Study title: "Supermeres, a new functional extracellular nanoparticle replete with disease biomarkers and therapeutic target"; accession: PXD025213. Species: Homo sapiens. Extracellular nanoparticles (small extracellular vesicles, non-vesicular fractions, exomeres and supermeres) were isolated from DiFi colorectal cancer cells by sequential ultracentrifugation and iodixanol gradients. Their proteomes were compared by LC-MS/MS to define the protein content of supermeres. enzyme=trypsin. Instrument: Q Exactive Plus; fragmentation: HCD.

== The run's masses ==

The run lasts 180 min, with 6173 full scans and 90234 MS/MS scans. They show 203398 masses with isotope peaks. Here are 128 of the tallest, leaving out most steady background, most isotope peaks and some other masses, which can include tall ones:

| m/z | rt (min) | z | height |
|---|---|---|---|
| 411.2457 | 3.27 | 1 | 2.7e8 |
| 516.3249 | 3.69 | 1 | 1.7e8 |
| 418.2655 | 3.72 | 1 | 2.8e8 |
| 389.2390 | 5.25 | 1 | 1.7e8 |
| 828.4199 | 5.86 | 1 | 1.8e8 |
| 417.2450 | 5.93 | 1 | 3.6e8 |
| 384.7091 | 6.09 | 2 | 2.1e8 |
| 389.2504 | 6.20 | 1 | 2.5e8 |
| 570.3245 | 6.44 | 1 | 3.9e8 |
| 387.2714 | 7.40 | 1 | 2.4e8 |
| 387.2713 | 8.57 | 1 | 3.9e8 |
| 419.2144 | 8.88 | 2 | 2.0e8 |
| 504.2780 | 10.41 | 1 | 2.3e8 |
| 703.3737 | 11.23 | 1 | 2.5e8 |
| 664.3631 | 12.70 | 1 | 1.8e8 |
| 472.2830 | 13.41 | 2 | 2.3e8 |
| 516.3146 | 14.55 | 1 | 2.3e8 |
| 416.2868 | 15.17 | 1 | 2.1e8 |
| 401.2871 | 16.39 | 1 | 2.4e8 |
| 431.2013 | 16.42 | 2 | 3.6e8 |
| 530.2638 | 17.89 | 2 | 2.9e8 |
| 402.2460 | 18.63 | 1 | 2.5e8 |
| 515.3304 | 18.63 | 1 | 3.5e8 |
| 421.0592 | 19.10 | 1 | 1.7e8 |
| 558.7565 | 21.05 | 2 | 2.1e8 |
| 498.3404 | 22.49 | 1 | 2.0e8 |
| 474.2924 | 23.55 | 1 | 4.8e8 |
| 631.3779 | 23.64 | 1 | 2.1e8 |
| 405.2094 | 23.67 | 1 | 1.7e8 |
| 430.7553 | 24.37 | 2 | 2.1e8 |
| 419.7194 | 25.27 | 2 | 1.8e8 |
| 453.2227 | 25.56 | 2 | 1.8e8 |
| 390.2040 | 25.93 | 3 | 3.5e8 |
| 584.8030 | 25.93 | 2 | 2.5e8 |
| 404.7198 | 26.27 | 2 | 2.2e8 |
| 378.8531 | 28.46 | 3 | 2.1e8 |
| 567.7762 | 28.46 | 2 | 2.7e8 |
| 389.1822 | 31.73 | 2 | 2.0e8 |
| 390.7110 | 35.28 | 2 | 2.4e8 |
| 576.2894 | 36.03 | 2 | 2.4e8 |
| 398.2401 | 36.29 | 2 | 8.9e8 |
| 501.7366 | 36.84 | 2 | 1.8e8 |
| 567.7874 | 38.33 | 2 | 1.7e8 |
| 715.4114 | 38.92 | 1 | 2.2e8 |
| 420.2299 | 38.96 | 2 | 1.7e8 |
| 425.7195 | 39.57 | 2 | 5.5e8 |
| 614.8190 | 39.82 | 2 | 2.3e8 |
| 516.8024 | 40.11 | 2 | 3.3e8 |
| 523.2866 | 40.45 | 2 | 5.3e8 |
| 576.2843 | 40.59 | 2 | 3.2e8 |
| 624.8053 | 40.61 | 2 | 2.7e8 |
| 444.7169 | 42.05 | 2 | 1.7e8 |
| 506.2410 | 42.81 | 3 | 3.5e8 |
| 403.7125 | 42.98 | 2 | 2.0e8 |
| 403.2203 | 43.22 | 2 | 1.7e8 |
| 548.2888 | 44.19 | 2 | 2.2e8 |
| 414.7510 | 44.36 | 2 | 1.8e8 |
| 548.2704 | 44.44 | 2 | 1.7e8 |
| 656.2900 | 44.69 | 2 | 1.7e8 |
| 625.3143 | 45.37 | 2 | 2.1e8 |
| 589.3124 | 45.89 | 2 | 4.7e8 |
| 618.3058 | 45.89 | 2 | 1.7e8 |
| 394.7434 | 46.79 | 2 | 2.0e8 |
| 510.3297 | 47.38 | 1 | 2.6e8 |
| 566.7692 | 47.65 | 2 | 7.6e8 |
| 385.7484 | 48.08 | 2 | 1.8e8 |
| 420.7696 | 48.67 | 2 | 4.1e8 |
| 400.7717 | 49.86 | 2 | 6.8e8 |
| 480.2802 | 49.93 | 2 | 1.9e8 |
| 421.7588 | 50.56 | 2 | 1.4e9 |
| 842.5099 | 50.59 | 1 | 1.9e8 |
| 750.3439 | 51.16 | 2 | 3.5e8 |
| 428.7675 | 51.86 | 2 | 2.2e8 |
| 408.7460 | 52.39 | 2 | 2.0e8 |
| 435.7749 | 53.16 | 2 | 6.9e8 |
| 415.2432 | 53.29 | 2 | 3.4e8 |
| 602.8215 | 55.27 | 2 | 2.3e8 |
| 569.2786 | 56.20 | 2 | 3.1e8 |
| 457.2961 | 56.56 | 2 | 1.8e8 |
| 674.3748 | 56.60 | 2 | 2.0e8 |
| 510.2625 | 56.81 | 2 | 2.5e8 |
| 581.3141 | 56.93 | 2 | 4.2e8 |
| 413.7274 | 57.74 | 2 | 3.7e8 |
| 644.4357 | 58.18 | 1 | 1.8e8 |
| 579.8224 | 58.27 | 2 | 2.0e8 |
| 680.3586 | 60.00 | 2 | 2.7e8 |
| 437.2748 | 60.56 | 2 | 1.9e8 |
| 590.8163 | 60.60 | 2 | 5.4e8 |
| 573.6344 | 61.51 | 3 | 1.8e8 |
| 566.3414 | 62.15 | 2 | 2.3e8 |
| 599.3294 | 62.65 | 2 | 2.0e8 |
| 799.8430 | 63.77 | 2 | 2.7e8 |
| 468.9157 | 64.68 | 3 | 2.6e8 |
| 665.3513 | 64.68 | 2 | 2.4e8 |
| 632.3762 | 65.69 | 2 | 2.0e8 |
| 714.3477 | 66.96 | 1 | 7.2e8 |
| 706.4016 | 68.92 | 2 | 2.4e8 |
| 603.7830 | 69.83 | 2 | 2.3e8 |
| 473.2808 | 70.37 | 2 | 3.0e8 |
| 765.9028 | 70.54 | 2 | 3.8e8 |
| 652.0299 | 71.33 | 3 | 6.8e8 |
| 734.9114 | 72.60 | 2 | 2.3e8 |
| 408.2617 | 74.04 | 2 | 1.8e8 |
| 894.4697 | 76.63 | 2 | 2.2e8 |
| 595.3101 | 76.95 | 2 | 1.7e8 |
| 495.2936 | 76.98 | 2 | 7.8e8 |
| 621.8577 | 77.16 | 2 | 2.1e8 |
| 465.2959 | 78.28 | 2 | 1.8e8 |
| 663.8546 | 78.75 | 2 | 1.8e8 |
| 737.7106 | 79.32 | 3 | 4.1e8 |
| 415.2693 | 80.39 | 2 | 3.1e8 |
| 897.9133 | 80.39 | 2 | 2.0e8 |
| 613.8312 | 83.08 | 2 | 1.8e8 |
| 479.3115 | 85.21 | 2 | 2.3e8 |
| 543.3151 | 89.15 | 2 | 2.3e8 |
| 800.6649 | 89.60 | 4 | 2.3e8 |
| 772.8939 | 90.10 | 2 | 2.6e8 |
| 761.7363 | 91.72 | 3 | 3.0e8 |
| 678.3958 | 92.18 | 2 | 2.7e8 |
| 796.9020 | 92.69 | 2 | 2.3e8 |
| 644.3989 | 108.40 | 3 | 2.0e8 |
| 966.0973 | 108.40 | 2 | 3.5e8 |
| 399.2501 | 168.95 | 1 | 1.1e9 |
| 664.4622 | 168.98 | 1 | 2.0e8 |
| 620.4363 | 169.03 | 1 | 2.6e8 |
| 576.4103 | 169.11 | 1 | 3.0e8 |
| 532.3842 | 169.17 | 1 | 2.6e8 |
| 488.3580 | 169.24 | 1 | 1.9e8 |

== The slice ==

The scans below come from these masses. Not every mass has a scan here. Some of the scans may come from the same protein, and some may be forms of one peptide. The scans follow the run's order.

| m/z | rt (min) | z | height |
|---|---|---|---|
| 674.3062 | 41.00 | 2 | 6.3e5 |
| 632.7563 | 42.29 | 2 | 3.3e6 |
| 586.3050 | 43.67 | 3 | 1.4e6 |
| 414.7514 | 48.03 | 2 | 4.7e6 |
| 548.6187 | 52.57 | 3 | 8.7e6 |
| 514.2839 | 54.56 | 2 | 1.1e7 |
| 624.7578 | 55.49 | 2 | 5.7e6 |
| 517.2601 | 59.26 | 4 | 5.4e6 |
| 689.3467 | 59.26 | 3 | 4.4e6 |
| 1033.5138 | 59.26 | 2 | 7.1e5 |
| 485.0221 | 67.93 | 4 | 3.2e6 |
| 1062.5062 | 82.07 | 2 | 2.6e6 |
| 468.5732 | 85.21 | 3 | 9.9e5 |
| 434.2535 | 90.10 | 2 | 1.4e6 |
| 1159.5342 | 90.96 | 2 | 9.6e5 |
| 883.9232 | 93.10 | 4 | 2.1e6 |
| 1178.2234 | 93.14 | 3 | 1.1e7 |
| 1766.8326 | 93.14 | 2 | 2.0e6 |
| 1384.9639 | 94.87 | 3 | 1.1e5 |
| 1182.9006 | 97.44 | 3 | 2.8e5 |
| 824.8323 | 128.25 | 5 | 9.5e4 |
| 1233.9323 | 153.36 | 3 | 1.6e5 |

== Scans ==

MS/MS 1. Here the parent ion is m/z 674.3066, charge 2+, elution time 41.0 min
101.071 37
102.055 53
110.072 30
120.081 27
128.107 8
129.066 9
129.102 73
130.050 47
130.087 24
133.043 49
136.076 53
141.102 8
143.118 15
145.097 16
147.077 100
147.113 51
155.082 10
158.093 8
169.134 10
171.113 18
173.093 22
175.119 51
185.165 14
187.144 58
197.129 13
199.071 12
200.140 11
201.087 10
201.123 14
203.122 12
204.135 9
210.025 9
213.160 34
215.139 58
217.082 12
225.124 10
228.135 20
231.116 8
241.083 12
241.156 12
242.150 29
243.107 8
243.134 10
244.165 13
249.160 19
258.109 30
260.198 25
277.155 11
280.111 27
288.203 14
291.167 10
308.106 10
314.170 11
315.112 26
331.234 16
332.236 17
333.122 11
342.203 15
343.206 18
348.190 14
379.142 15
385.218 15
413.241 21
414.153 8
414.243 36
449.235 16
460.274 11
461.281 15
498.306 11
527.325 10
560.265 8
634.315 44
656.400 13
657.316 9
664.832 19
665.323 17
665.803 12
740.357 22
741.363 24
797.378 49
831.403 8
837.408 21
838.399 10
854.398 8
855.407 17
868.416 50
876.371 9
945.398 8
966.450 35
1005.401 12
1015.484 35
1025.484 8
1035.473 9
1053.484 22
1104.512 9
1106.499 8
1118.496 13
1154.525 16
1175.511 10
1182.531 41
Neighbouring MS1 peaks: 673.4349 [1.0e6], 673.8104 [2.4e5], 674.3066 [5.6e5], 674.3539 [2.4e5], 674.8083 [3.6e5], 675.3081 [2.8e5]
Potential peptides: {"ATC[+57.0215]FAYGQTGSGK": "confident"}
Matched peaks:
y1 147.11
y2 204.14
y3 291.17
y4 348.19
y5 449.24
y7 634.32
y8 797.38
y9 868.42
y10 1015.48
y11 1175.51
b2 173.09
b3 333.12
y1-H2O 129.10
y1-NH3 130.09
y6-NH3 560.27
b2-H2O 155.08
b3-H2O 315.11
a2 145.10
int(C[+57.0215]FA) 379.14
Q immonium 101.07
F immonium 120.08
C(cam) immonium 133.04
Y immonium 136.08

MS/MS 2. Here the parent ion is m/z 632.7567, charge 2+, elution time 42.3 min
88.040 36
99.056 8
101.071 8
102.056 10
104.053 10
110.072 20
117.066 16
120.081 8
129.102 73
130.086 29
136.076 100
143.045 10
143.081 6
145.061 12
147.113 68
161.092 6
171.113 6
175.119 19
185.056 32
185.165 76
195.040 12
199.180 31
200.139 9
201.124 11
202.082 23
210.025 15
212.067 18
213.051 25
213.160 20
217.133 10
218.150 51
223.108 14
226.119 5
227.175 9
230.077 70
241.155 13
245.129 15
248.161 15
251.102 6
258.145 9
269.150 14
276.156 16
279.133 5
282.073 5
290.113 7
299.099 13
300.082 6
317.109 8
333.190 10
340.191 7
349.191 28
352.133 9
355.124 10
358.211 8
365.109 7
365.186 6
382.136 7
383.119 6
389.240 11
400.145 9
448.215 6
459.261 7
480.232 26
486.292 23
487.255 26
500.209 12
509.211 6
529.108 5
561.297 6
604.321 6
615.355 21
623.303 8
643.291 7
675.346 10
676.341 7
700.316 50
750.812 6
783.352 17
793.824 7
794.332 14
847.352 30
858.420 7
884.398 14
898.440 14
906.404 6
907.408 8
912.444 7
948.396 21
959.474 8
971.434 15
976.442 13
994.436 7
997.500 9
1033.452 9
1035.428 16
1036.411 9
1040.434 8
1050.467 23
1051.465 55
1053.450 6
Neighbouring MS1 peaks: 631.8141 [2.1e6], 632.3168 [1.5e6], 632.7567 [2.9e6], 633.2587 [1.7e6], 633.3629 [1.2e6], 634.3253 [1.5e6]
Potential peptides: {"DNSTM[+15.9949]GYMMAK": "confident"}
Matched peaks:
y1 147.11
y2 218.15
y3 349.19
y4 480.23
y5 643.29
y6 700.32
y7 847.35
y8 948.40
y9 1035.43
b2 230.08
b3 317.11
y1-H2O 129.10
y1-NH3 130.09
y2-H2O 200.14
y2-NH3 201.12
y7-CH4SO 783.35
y8-CH4SO 884.40
y9-CH4SO 971.43
y9-H2O²⁺ 509.21
b2-H2O 212.07
b2-NH3 213.05
b3-H2O 299.10
b3-NH3 300.08
b4-H2O 400.15
a1 88.04
a2 202.08
int(GYM) 352.13
M immonium 104.05
Y immonium 136.08

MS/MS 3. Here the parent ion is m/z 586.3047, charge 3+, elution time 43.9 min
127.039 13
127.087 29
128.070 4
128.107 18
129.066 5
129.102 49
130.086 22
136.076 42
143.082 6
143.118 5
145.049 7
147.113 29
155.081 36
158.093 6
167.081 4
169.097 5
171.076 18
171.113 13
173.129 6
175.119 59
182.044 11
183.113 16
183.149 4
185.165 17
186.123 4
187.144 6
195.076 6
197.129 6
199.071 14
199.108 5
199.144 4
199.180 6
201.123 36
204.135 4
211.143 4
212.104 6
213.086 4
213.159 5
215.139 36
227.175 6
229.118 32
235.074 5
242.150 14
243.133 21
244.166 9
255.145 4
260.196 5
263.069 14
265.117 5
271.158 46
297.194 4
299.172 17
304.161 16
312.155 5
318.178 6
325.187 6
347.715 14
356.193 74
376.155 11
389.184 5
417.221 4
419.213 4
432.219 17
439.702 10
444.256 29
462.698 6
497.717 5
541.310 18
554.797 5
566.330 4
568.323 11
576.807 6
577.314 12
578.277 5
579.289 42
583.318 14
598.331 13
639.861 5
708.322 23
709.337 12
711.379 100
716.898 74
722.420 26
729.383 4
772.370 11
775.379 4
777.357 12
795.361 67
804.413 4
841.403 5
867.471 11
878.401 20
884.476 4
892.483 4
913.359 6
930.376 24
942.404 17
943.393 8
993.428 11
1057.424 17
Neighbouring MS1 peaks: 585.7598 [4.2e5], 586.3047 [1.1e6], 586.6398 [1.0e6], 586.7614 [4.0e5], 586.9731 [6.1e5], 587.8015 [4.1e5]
Potential peptides: {"KGFIRLDMSEFQER selected as M+1": "confident"}
Matched peaks:
y1 175.12
y2 304.16
y3 432.22
y4 579.29
y5 708.32
y6 795.36
b2 186.12
y1-NH3 158.09
y6-H2O 777.36
y6-H2O²⁺ 389.18
b2-NH3 169.10

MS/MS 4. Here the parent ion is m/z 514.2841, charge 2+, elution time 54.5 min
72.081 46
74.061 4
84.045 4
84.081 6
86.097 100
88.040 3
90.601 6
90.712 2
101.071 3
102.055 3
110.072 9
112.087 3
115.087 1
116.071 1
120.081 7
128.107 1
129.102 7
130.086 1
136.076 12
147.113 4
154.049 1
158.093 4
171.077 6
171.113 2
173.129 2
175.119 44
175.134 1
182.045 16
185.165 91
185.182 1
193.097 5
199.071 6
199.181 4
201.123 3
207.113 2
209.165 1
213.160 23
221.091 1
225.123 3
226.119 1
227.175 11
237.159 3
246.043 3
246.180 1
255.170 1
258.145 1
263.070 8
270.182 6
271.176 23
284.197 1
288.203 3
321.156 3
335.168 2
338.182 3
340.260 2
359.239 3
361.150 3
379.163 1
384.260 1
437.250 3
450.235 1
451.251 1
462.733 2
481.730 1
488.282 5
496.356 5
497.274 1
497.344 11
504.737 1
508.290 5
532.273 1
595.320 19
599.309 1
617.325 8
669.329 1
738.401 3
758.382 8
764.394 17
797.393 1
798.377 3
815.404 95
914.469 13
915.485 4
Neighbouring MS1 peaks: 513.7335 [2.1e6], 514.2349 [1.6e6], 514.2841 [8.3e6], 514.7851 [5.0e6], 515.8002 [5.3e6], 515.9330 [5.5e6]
Potential peptides: {"LVGYSAVYR": "confident"}
Matched peaks:
y1 175.12
y2 338.18
y3 437.25
y4 508.29
y5 595.32
y6 758.38
y7 815.40
y8 914.47
b2 213.16
b3 270.18
y1-NH3 158.09
y2-NH3 321.16
y7-H2O 797.39
y7-NH3 798.38
a2 185.17
int(AV) 171.11
int(GY-CO) 193.10
int(GY) 221.09
int(SAV) 258.15
int(GYSA) 379.16
V immonium 72.08
L/I immonium 86.10
R-NH3 immonium 112.09
Y immonium 136.08

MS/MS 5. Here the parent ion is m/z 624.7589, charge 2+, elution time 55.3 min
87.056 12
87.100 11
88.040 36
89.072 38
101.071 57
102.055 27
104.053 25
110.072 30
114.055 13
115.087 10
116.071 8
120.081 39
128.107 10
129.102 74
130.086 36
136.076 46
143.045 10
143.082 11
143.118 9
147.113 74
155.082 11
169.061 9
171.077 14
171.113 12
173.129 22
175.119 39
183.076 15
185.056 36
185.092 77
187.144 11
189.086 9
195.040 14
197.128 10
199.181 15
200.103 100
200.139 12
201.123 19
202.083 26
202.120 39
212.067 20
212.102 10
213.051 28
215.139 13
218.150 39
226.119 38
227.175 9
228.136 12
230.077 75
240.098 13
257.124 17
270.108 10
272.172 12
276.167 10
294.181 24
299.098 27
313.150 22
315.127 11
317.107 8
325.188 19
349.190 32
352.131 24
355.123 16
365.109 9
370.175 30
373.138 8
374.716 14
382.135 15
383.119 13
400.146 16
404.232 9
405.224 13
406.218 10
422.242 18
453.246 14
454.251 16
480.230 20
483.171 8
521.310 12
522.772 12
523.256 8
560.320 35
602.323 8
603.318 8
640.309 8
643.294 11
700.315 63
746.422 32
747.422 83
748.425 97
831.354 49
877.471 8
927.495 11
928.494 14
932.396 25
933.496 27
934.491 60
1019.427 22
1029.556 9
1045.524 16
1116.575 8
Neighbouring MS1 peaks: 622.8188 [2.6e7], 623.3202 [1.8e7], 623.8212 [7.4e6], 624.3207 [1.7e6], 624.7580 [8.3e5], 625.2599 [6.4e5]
Against scan 2, this peptide measures about 16.00 Da lighter. The peaks in common include that scan's b2, b3, y1, y2, y3, y4, y5 and y6. Shifted by that mass: that scan's y7 to 831.35, y8 to 932.40, y9 to 1019.43.
Potential peptides: {"DNSTMGYMMAK": "confident"}
Matched peaks:
y1 147.11
y2 218.15
y3 349.19
y4 480.23
y5 643.29
y6 700.32
y7 831.35
y8 932.40
y9 1019.43
b2 230.08
b3 317.11
y1-H2O 129.10
y1-NH3 130.09
y2-H2O 200.14
y2-NH3 201.12
b2-H2O 212.07
b2-NH3 213.05
b3-H2O 299.10
b4-H2O 400.15
a1 88.04
a2 202.08
int(MGY) 352.13
int(MGYM) 483.17
N immonium 87.06
M immonium 104.05
Y immonium 136.08

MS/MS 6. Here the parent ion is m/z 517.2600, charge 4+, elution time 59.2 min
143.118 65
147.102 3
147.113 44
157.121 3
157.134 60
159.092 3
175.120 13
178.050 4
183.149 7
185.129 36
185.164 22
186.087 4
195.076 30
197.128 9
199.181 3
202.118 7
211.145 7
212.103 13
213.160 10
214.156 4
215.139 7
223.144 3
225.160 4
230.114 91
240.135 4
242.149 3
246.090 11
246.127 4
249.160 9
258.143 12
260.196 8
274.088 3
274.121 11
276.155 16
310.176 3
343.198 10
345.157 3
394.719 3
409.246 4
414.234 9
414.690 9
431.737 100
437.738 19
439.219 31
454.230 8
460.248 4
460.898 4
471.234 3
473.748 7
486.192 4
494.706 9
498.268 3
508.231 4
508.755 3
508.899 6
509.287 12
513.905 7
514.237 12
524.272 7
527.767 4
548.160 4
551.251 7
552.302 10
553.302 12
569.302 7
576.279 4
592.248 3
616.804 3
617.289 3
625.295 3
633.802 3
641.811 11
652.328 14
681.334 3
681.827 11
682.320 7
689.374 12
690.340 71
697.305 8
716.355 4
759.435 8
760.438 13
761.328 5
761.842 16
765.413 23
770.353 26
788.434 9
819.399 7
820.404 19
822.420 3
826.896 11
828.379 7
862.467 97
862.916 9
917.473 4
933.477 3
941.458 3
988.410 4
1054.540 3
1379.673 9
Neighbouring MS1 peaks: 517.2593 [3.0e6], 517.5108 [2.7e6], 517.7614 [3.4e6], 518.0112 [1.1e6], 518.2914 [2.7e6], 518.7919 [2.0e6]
Potential peptides: {"TQIAIC[+57.0215]PNNHEVHIYEK": "confident"}
Matched peaks:
y1 147.11
y2 276.16
y3 439.22
y4 552.30
y6 788.43
y6²⁺ 394.72
y7 917.47
y8 1054.54
y8²⁺ 527.77
y10²⁺ 641.81
y11 1379.67
y11²⁺ 690.34
y12²⁺ 770.35
y12³⁺ 513.91
y13²⁺ 826.90
b2 230.11
b3 343.20
b4 414.23
y2-H2O 258.14
y9-NH3²⁺ 576.28
y11-H2O²⁺ 681.33
y11-NH3²⁺ 681.83
y12-NH3²⁺ 761.84
b2-H2O 212.10
a2 202.12
int(AIC[+57.0215]) 345.16
int(PNNHE) 592.25
y12³⁺ 13C 514.24

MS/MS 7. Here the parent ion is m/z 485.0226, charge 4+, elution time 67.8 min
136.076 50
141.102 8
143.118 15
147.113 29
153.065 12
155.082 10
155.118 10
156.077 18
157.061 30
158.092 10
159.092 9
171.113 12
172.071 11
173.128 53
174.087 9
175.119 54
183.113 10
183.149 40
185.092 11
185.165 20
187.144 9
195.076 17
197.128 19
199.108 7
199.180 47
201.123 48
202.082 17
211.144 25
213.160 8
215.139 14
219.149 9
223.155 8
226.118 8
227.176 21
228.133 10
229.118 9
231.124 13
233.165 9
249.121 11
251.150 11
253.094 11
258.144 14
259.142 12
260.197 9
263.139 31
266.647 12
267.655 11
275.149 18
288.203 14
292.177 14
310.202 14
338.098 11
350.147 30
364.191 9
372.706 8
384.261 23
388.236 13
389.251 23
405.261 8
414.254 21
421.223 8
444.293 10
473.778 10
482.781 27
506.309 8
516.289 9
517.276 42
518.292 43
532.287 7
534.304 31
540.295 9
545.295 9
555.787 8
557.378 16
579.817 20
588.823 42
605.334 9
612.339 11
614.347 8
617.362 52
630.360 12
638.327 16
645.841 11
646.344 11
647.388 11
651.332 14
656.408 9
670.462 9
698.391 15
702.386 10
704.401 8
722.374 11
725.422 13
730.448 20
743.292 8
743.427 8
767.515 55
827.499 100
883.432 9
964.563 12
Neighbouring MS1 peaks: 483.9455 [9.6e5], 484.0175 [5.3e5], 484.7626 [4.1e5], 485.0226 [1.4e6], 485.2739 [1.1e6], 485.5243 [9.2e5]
Potential peptides: {"[+26.0157]-KHLEINPDHPIVETLR": "probable"}
Matched peaks:
y1 175.12
y2 288.20
y3 389.25
y4 518.29
y5 617.36
y6 730.45
y7 827.50
y7²⁺ 414.25
y8 964.56
y8²⁺ 482.78
y9²⁺ 540.30
y10²⁺ 588.82
y11²⁺ 645.84
y12²⁺ 702.39
b1 155.12
b2 292.18
b3 405.26
b4 534.30
b4²⁺ 267.66
b5 647.39
b9²⁺ 555.79
y1-NH3 158.09
y8-H2O²⁺ 473.78
y10-H2O²⁺ 579.82
b2-NH3 275.15
b3-NH3 388.24
b4-H2O 516.29
b4-NH3 517.28
b4-NH3²⁺ 259.14
b5-NH3 630.36
b6-H2O 743.43
b6-NH3²⁺ 372.71
a4 506.31
int(PDH) 350.15
y11²⁺ 13C 646.34

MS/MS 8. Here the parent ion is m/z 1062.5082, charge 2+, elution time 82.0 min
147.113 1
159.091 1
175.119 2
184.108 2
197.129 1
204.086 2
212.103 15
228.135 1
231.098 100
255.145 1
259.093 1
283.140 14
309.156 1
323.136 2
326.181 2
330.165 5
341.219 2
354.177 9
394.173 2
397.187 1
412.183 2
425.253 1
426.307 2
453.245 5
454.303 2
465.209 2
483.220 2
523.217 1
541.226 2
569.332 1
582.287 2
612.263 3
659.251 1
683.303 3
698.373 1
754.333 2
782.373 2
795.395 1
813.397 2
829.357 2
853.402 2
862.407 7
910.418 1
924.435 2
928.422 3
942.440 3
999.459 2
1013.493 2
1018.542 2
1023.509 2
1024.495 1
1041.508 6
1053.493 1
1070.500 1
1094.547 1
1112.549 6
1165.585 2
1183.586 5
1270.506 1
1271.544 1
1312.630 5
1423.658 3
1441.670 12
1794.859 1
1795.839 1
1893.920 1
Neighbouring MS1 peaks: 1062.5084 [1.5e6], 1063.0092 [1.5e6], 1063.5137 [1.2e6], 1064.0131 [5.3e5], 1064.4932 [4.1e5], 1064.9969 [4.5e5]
Potential peptides: {"LGLGIDEDEVAAEEPNAAVPD": "confident"}
Matched peaks:
y2 231.10
y3 330.17
b4 341.22
b5 454.30
b6 569.33
b7 698.37
b8 813.40
b9 942.44
b10 1041.51
b11 1112.55
b12 1183.59
b13 1312.63
b14 1441.67
b19 1893.92
b8-H2O 795.40
b9-H2O 924.44
b10-H2O 1023.51
b11-H2O 1094.55
b12-H2O 1165.59
b14-H2O 1423.66
a5 426.31
precursor-H2O²⁺ 1053.49
int(PN-CO) 184.11
int(VP) 197.13
int(PN) 212.10
int(GLG) 228.14
int(EE) 259.09
int(PNA) 283.14
int(PNAA) 354.18
int(EPNA) 412.18
int(PNAAV) 453.25

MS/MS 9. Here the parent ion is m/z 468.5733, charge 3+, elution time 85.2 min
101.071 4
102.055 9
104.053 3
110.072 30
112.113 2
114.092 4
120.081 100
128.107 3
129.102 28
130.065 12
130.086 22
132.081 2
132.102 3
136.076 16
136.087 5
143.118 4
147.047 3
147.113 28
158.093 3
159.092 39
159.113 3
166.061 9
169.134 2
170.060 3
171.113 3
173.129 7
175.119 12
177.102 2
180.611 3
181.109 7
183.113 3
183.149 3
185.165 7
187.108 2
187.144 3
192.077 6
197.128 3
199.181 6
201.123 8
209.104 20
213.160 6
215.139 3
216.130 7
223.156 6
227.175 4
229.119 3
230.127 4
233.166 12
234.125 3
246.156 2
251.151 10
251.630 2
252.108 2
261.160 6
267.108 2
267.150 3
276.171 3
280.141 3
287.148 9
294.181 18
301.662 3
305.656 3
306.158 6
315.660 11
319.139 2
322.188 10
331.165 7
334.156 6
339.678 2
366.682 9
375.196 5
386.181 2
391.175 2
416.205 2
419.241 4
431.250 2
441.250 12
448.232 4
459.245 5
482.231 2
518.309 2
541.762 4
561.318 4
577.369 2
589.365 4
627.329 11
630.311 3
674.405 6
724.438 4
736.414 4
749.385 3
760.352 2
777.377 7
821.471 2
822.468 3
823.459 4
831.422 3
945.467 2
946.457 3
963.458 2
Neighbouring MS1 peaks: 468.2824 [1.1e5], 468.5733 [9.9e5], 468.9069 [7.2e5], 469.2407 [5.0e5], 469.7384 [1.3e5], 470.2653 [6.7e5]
Potential peptides: {"AHIHNGFWFFK": "confident"}
Matched peaks:
y1 147.11
y2 294.18
y3 441.25
y4 627.33
y6 831.42
y7 945.47
y8²⁺ 541.76
b2 209.10
b3 322.19
b4 459.25
b4²⁺ 230.13
b5²⁺ 287.15
b6 630.31
b6²⁺ 315.66
b7 777.38
b8 963.46
b8²⁺ 482.23
y1-H2O 129.10
y1-NH3 130.09
y2-H2O 276.17
y4-NH3²⁺ 305.66
b7-NH3 760.35
a2 181.11
a4 431.25
a7 749.39
int(HI-CO) 223.16
int(HI) 251.15
int(HN) 252.11
int(FW-CO) 306.16
int(NGF) 319.14
int(FW) 334.16
int(GFW) 391.18
H immonium 110.07
F immonium 120.08
W immonium 159.09

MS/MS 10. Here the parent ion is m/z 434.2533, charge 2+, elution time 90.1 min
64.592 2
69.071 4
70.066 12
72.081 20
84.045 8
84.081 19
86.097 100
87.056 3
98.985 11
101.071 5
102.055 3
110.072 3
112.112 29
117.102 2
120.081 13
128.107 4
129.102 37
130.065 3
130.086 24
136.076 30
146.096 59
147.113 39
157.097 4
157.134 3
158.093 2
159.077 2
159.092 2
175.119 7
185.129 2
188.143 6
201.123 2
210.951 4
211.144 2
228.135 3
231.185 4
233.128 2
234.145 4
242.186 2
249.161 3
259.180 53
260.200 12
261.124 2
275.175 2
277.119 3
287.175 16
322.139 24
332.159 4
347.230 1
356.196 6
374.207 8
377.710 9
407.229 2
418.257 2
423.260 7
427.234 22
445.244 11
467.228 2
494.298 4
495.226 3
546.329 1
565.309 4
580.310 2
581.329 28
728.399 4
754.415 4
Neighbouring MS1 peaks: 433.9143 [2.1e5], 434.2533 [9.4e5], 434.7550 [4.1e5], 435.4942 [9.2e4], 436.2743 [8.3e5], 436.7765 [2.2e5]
Potential peptides: {"[+26.0157]-IFSAYIK": "probable"}
Matched peaks:
y1 147.11
y2 260.20
y3 423.26
y4 494.30
y5 581.33
y6 728.40
b2 287.18
b3 374.21
b4 445.24
y1-H2O 129.10
y1-NH3 130.09
y2-H2O 242.19
b3-H2O 356.20
b4-H2O 427.23
a1 112.11
a2 259.18
int(SA) 159.08
int(SAY) 322.14
K-NH3 immonium 84.08
L/I immonium 86.10
F immonium 120.08
Y immonium 136.08

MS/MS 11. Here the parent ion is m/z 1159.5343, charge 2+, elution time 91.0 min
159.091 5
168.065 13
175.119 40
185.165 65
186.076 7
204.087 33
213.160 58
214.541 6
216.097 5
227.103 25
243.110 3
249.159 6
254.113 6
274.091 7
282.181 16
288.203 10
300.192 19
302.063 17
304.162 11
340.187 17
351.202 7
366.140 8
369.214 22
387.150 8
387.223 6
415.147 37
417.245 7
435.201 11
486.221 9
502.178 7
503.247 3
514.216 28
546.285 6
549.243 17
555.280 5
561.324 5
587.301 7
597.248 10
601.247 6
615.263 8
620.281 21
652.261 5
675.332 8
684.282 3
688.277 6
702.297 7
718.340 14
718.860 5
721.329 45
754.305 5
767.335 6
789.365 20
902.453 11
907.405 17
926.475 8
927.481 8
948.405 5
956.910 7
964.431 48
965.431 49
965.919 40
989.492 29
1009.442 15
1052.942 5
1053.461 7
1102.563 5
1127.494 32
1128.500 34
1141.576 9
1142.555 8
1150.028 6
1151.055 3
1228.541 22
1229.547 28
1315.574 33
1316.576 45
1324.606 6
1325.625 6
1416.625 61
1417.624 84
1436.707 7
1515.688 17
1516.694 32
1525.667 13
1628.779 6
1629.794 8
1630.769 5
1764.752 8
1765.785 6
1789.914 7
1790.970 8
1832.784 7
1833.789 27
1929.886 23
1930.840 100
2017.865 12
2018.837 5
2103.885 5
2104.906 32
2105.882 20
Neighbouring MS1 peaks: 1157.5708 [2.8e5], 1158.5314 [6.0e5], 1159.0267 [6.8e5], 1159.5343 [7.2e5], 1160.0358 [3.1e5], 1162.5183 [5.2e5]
Potential peptides: {"LVSSPCCIVTSTYGWTANMER": "confident"}
Matched peaks:
y1 175.12
y2 304.16
y3 435.20
y4 549.24
y5 620.28
y6 721.33
y7 907.41
y8 964.43
y9 1127.49
y10 1228.54
y11 1315.57
y12 1416.63
y13 1515.69
y14 1628.78
y19²⁺ 1053.46
b2 213.16
b3 300.19
b4 387.22
b9 902.45
b3-H2O 282.18
b4-H2O 369.21
a2 185.17
W immonium 159.09
y8 13C 965.43
y9 13C 1128.50
y10 13C 1229.55
y11 13C 1316.58
y12 13C 1417.62
y14 13C 1629.79

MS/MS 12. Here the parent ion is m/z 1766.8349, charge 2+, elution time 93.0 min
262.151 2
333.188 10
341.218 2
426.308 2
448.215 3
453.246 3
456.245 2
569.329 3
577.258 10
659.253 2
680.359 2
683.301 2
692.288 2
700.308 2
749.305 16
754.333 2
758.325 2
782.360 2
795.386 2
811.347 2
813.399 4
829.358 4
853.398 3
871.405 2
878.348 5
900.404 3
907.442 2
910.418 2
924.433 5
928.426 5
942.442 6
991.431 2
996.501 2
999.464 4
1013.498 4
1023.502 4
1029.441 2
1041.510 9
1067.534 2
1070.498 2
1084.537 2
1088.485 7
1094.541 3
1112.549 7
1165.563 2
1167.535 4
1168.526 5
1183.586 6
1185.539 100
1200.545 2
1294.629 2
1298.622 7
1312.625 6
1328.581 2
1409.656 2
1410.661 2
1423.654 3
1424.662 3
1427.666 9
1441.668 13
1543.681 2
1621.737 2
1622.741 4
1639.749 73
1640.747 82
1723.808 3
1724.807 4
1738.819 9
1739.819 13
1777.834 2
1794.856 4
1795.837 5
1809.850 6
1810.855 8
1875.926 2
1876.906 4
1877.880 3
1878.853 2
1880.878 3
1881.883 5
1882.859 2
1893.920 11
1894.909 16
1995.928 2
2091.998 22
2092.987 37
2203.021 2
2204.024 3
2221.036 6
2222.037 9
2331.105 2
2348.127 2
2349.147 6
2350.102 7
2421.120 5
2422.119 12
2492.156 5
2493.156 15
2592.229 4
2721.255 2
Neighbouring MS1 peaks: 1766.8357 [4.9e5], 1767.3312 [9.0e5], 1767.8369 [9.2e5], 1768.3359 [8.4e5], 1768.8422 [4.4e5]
Relative to scan 8, this peptide measures about 1408.65 Da heavier. The peaks in common include that scan's b8, b9, b10, b11, b12, b13, b14 and b19. Moved by the same mass: scan 8's y2 to 1639.75 (y15 here), y3 to 1738.82 (y16 here).
Potential peptides: {"LGLGIDEDEVAAEEPNAAVPDEIPPLEGDEDASR": "confident"}
Matched peaks:
y2 262.15
y3 333.19
y4 448.22
y5 577.26
y6 692.29
y7 749.31
y8 878.35
y9 991.43
y10 1088.49
y11 1185.54
y12 1298.62
y13 1427.67
y15 1639.75
y16 1738.82
y17 1809.85
y18 1880.88
y20 2092.00
y21 2221.04
y23 2421.12
y24 2492.16
b4 341.22
b6 569.33
b8 813.40
b9 942.44
b10 1041.51
b11 1112.55
b12 1183.59
b13 1312.63
b14 1441.67
b17 1723.81
b18 1794.86
b19 1893.92
b23 2348.13
y11-H2O 1167.54
y11-NH3 1168.53
y13-H2O 1409.66
y15-H2O 1621.74
y21-H2O 2203.02
y21-NH3 2204.02
b7-H2O 680.36
b8-H2O 795.39
b9-H2O 924.43
b10-H2O 1023.50
b11-H2O 1094.54
b12-H2O 1165.56
b13-H2O 1294.63
b14-H2O 1423.65
b18-NH3 1777.83
b23-NH3 2331.11
int(PNAAV) 453.25
y13-H2O 13C 1410.66
b14-H2O 13C 1424.66
y15-H2O 13C 1622.74
y15 13C 1640.75
b17 13C 1724.81
y16 13C 1739.82
y17 13C 1810.86
y18 13C 1881.88
b19 13C 1894.91
y20 13C 2092.99
y21 13C 2222.04
b23 13C 2349.15
y23 13C 2422.12
y24 13C 2493.16

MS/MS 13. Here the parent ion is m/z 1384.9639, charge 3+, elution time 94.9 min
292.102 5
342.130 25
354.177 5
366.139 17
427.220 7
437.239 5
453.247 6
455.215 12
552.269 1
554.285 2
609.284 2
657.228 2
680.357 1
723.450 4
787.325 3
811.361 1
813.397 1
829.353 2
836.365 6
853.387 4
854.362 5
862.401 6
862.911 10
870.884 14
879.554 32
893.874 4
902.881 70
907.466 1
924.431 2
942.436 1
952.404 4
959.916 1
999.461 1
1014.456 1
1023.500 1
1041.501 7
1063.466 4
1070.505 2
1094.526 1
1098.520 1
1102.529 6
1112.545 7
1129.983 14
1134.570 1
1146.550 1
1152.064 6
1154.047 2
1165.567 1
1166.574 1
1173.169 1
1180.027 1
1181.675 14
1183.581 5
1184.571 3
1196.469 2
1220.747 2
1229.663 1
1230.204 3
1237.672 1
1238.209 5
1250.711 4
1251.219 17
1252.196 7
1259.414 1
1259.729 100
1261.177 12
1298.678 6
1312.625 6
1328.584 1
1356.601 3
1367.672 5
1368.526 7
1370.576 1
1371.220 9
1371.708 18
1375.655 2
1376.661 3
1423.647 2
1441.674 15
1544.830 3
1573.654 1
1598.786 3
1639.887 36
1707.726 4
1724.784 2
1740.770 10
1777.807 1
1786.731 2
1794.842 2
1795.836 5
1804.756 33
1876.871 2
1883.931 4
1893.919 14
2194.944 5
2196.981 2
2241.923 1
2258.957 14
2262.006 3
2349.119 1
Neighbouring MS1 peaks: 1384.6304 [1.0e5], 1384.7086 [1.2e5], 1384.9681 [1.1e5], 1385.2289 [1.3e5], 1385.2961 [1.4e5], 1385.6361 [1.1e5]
Potential peptides: {"LGLGIDEDEVAAEEPN[+0.9840]AAVPDEIPPLEGDEDASRM[+15.9949]EEVD": "possible", "LGLGIDEDEVAAEEPNAAVPDEIPPLEGDEDASRM[+15.9949]EEVD selected as M+1": "unlikely"}
The extra dalton could be deamidation or an isotope peak.
Matched peaks, assuming the first:
y8 952.40
y10 1196.47
y12 1368.53
y15 1707.73
y15²⁺ 854.36
y16 1804.76
y16²⁺ 902.88
y20 2258.96
y20²⁺ 1129.98
y25²⁺ 1356.60
b8 813.40
b9 942.44
b10 1041.50
b11 1112.55
b12 1183.58
b13 1312.63
b14 1441.67
b17 1724.78
b18 1795.84
b23 2349.12
y16-H2O 1786.73
y16-CH4SO²⁺ 870.88
y16-H2O²⁺ 893.87
y20-NH3 2241.92
b7-H2O 680.36
b9-H2O 924.43
b10-H2O 1023.50
b11-H2O 1094.53
b12-H2O 1165.57
b14-H2O 1423.65
b18-H2O 1777.81
b19-H2O 1876.87
int(EPN[+0.9840]) 342.13
int(EIPP) 437.24
int(PDEI) 455.22
int(PDEIP) 552.27
int(PPLEGD) 609.28
b12-H2O 13C 1166.57

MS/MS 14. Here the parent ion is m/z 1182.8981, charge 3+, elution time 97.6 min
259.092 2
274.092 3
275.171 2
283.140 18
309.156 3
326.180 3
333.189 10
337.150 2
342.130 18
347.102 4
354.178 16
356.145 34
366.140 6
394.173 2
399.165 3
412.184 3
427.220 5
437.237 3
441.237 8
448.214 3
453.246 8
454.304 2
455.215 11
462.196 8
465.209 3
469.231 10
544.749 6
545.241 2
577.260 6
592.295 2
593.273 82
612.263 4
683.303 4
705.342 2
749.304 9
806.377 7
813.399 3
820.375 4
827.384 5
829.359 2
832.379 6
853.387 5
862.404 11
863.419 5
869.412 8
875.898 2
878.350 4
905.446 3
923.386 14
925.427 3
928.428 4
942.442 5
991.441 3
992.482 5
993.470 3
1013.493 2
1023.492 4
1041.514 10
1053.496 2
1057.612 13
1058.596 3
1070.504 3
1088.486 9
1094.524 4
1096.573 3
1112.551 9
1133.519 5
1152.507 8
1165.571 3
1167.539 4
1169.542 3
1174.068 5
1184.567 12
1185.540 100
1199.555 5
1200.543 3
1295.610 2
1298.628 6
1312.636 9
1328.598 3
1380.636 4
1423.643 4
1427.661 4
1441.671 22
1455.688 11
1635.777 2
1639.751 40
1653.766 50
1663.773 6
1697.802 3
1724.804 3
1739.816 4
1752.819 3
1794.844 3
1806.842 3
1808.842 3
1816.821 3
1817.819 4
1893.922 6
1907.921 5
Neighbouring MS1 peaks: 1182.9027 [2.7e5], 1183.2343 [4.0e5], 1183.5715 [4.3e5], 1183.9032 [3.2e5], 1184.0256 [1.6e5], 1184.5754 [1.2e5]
Relative to scan 12, the neutral mass is about 14.02 Da heavier. Recurring here: scan 12's y5, y7, y8, y9, y10, y11, y12 and y13. Moved by the same mass: that scan's y15 to 1653.77, y16 to 1752.82.
Potential peptides: {"LGLGIDEDEVAAEEPNAAVPD[+14.0157]EIPPLEGDEDASR": "likely", "LGLGIDEDEVAAEEPNAAVPDE[+14.0157]IPPLEGDEDASR": "unlikely"}
Localization is not certain.
Matched peaks, assuming the first:
y3 333.19
y4 448.21
y5 577.26
y7 749.30
y8 878.35
y9 991.44
y10 1088.49
y10²⁺ 544.75
y11 1185.54
y11²⁺ 593.27
y12 1298.63
y13 1427.66
y15 1653.77
y15²⁺ 827.38
y16 1752.82
y20²⁺ 1053.50
b5 454.30
b8 813.40
b9 942.44
b10 1041.51
b11 1112.55
b13 1312.64
b14 1441.67
b18 1794.84
b19 1893.92
y11-H2O 1167.54
y13-H2O²⁺ 705.34
y17-NH3 1806.84
b10-H2O 1023.49
b11-H2O 1094.52
b12-H2O 1165.57
b14-H2O 1423.64
int(EE) 259.09
int(PNA) 283.14
int(PNAA) 354.18
int(EEP) 356.15
int(EPNA) 412.18
int(EIPP) 437.24
int(PNAAV) 453.25
int(VPD[+14.0157]E) 455.22
int(PD[+14.0157]EI) 469.23

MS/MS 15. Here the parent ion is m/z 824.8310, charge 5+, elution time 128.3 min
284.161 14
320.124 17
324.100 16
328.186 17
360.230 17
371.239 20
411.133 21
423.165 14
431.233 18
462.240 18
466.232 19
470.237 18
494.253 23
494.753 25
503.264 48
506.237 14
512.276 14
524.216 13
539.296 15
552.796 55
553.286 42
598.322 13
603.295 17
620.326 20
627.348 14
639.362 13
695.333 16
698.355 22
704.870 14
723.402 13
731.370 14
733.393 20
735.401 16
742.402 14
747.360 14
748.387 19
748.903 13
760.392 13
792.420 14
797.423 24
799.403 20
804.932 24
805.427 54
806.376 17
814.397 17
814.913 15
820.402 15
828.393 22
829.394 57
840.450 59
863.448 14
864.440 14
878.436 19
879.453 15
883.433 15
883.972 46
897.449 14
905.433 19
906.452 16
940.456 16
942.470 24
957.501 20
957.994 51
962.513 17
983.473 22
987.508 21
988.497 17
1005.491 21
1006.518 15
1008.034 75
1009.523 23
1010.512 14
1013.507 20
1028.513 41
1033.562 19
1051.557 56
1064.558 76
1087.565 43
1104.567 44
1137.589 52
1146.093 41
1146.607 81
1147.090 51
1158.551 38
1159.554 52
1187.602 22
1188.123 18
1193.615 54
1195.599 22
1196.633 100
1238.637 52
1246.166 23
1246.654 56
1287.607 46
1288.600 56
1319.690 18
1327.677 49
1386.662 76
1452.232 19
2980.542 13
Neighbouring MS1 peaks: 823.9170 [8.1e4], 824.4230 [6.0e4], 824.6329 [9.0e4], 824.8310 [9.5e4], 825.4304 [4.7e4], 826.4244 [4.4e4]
Potential peptides: {"QPHSGLLQSGVISC[+57.0215]YVTYLTFSALSSKPAEVVLDEHGK selected as M+2": "confident"}
Matched peaks:
y4 470.24
y6 698.36
y7 797.42
y11 1193.62
y13²⁺ 704.87
y14²⁺ 748.39
y15²⁺ 804.93
y16²⁺ 840.45
y17²⁺ 883.97
y18²⁺ 957.50
y19²⁺ 1008.03
y20²⁺ 1064.56
y21²⁺ 1146.09
y22²⁺ 1196.63
y23²⁺ 1246.17
y24²⁺ 1327.68
b6 620.33
b7 733.39
b8²⁺ 431.23
b10²⁺ 503.26
b11 1104.57
b11²⁺ 552.80
b15²⁺ 814.40
y8-NH3 879.45
y21-NH3²⁺ 1137.59
y22-H2O²⁺ 1187.60
y22-NH3²⁺ 1188.12
b6-NH3 603.30
b9-NH3²⁺ 466.23
b10-H2O 987.51
b10-NH3 988.50
b10-H2O²⁺ 494.25
b10-NH3²⁺ 494.75
b11-NH3 1087.57
int(C[+57.0215]Y) 324.10
int(EVV) 328.19
int(SC[+57.0215]Y) 411.13
int(ISC[+57.0215]Y) 524.22
y15²⁺ 13C 805.43
y18²⁺ 13C 957.99

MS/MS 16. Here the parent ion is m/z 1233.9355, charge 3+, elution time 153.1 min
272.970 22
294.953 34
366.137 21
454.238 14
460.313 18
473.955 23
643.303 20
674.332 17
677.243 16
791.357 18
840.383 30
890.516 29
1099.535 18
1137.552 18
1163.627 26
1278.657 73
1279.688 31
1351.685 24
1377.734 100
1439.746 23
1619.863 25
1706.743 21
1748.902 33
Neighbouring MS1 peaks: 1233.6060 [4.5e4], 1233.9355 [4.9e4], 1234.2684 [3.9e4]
Potential peptides: {"KNDIGDAM[+15.9949]VFC[+57.0215]LNNAEAAEEIVDC[+57.0215]ITESLSILK selected as M+1": "probable"}
Matched peaks:
y4 460.31
y8 890.52
y10 1163.63
y11 1278.66
y12 1377.73
y14 1619.86
y15 1748.90
b6 643.30
b15²⁺ 840.38
b4-NH3 454.24

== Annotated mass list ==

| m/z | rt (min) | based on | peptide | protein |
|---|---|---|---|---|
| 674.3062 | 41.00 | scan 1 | ATC[+57.0215]FAYGQTGSGK | KIF2A (or a close relative) |
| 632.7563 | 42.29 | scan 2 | DNSTM[+15.9949]GYMMAK | HSP90AB1 (or a close relative) |
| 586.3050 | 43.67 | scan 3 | KGFIRLDMSEFQER selected as M+1 | CLPB |
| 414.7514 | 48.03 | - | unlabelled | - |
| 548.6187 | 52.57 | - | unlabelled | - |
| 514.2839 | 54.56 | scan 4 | LVGYSAVYR | SERINC5 |
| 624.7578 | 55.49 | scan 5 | DNSTMGYMMAK | HSP90AB1 (or a close relative) |
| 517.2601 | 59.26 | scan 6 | TQIAIC[+57.0215]PNNHEVHIYEK | ARPC1B |
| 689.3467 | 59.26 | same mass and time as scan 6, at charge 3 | TQIAIC[+57.0215]PNNHEVHIYEK | ARPC1B |
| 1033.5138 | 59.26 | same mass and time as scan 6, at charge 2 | TQIAIC[+57.0215]PNNHEVHIYEK | ARPC1B |
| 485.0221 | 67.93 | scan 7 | [+26.0157]-KHLEINPDHPIVETLR | HSP90AB1 |
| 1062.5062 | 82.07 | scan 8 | LGLGIDEDEVAAEEPNAAVPD | HSP90AB1 |
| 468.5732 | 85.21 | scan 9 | AHIHNGFWFFK | SERINC5 |
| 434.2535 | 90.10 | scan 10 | [+26.0157]-IFSAYIK | ARPC1B |
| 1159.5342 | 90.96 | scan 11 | LVSSPCCIVTSTYGWTANMER | HSP90AB1 |
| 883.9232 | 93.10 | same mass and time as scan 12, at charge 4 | LGLGIDEDEVAAEEPNAAVPDEIPPLEGDEDASR | HSP90AB1 |
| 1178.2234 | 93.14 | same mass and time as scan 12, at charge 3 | LGLGIDEDEVAAEEPNAAVPDEIPPLEGDEDASR | HSP90AB1 |
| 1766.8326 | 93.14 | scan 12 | LGLGIDEDEVAAEEPNAAVPDEIPPLEGDEDASR | HSP90AB1 |
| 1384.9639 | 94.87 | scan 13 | LGLGIDEDEVAAEEPN[+0.9840]AAVPDEIPPLEGDEDASRM[+15.9949]EEVD (uncertain) | HSP90AB1 |
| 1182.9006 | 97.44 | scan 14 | LGLGIDEDEVAAEEPNAAVPD[+14.0157]EIPPLEGDEDASR (uncertain) | HSP90AB1, if the peptide is right |
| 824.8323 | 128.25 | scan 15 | QPHSGLLQSGVISC[+57.0215]YVTYLTFSALSSKPAEVVLDEHGK selected as M+2 | SERINC5 |
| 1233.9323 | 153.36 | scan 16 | KNDIGDAM[+15.9949]VFC[+57.0215]LNNAEAAEEIVDC[+57.0215]ITESLSILK selected as M+1 | U2SURP |

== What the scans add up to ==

- Scans 2, 5, 7, 8, 11, 12 and 13: 6 peptides of Heat shock protein HSP 90-beta (HSP90AB1, P08238). These scans cover residues 584-604, 613-639 and 686-724 of its 724 residues. 1 of the peptides could also come from a close relative. Scan 14 may belong here too.
- Scans 4, 9 and 15: 3 peptides of Serine incorporator 5 (SERINC5, Q86VE9). These scans cover residues 85-93, 120-130 and 256-293 of its 423 residues.
- Scans 6 and 10: 2 peptides of Actin-related protein 2/3 complex subunit 1B (ARPC1B, O15143). These scans cover residues 21-37 and 168-174 of its 372 residues.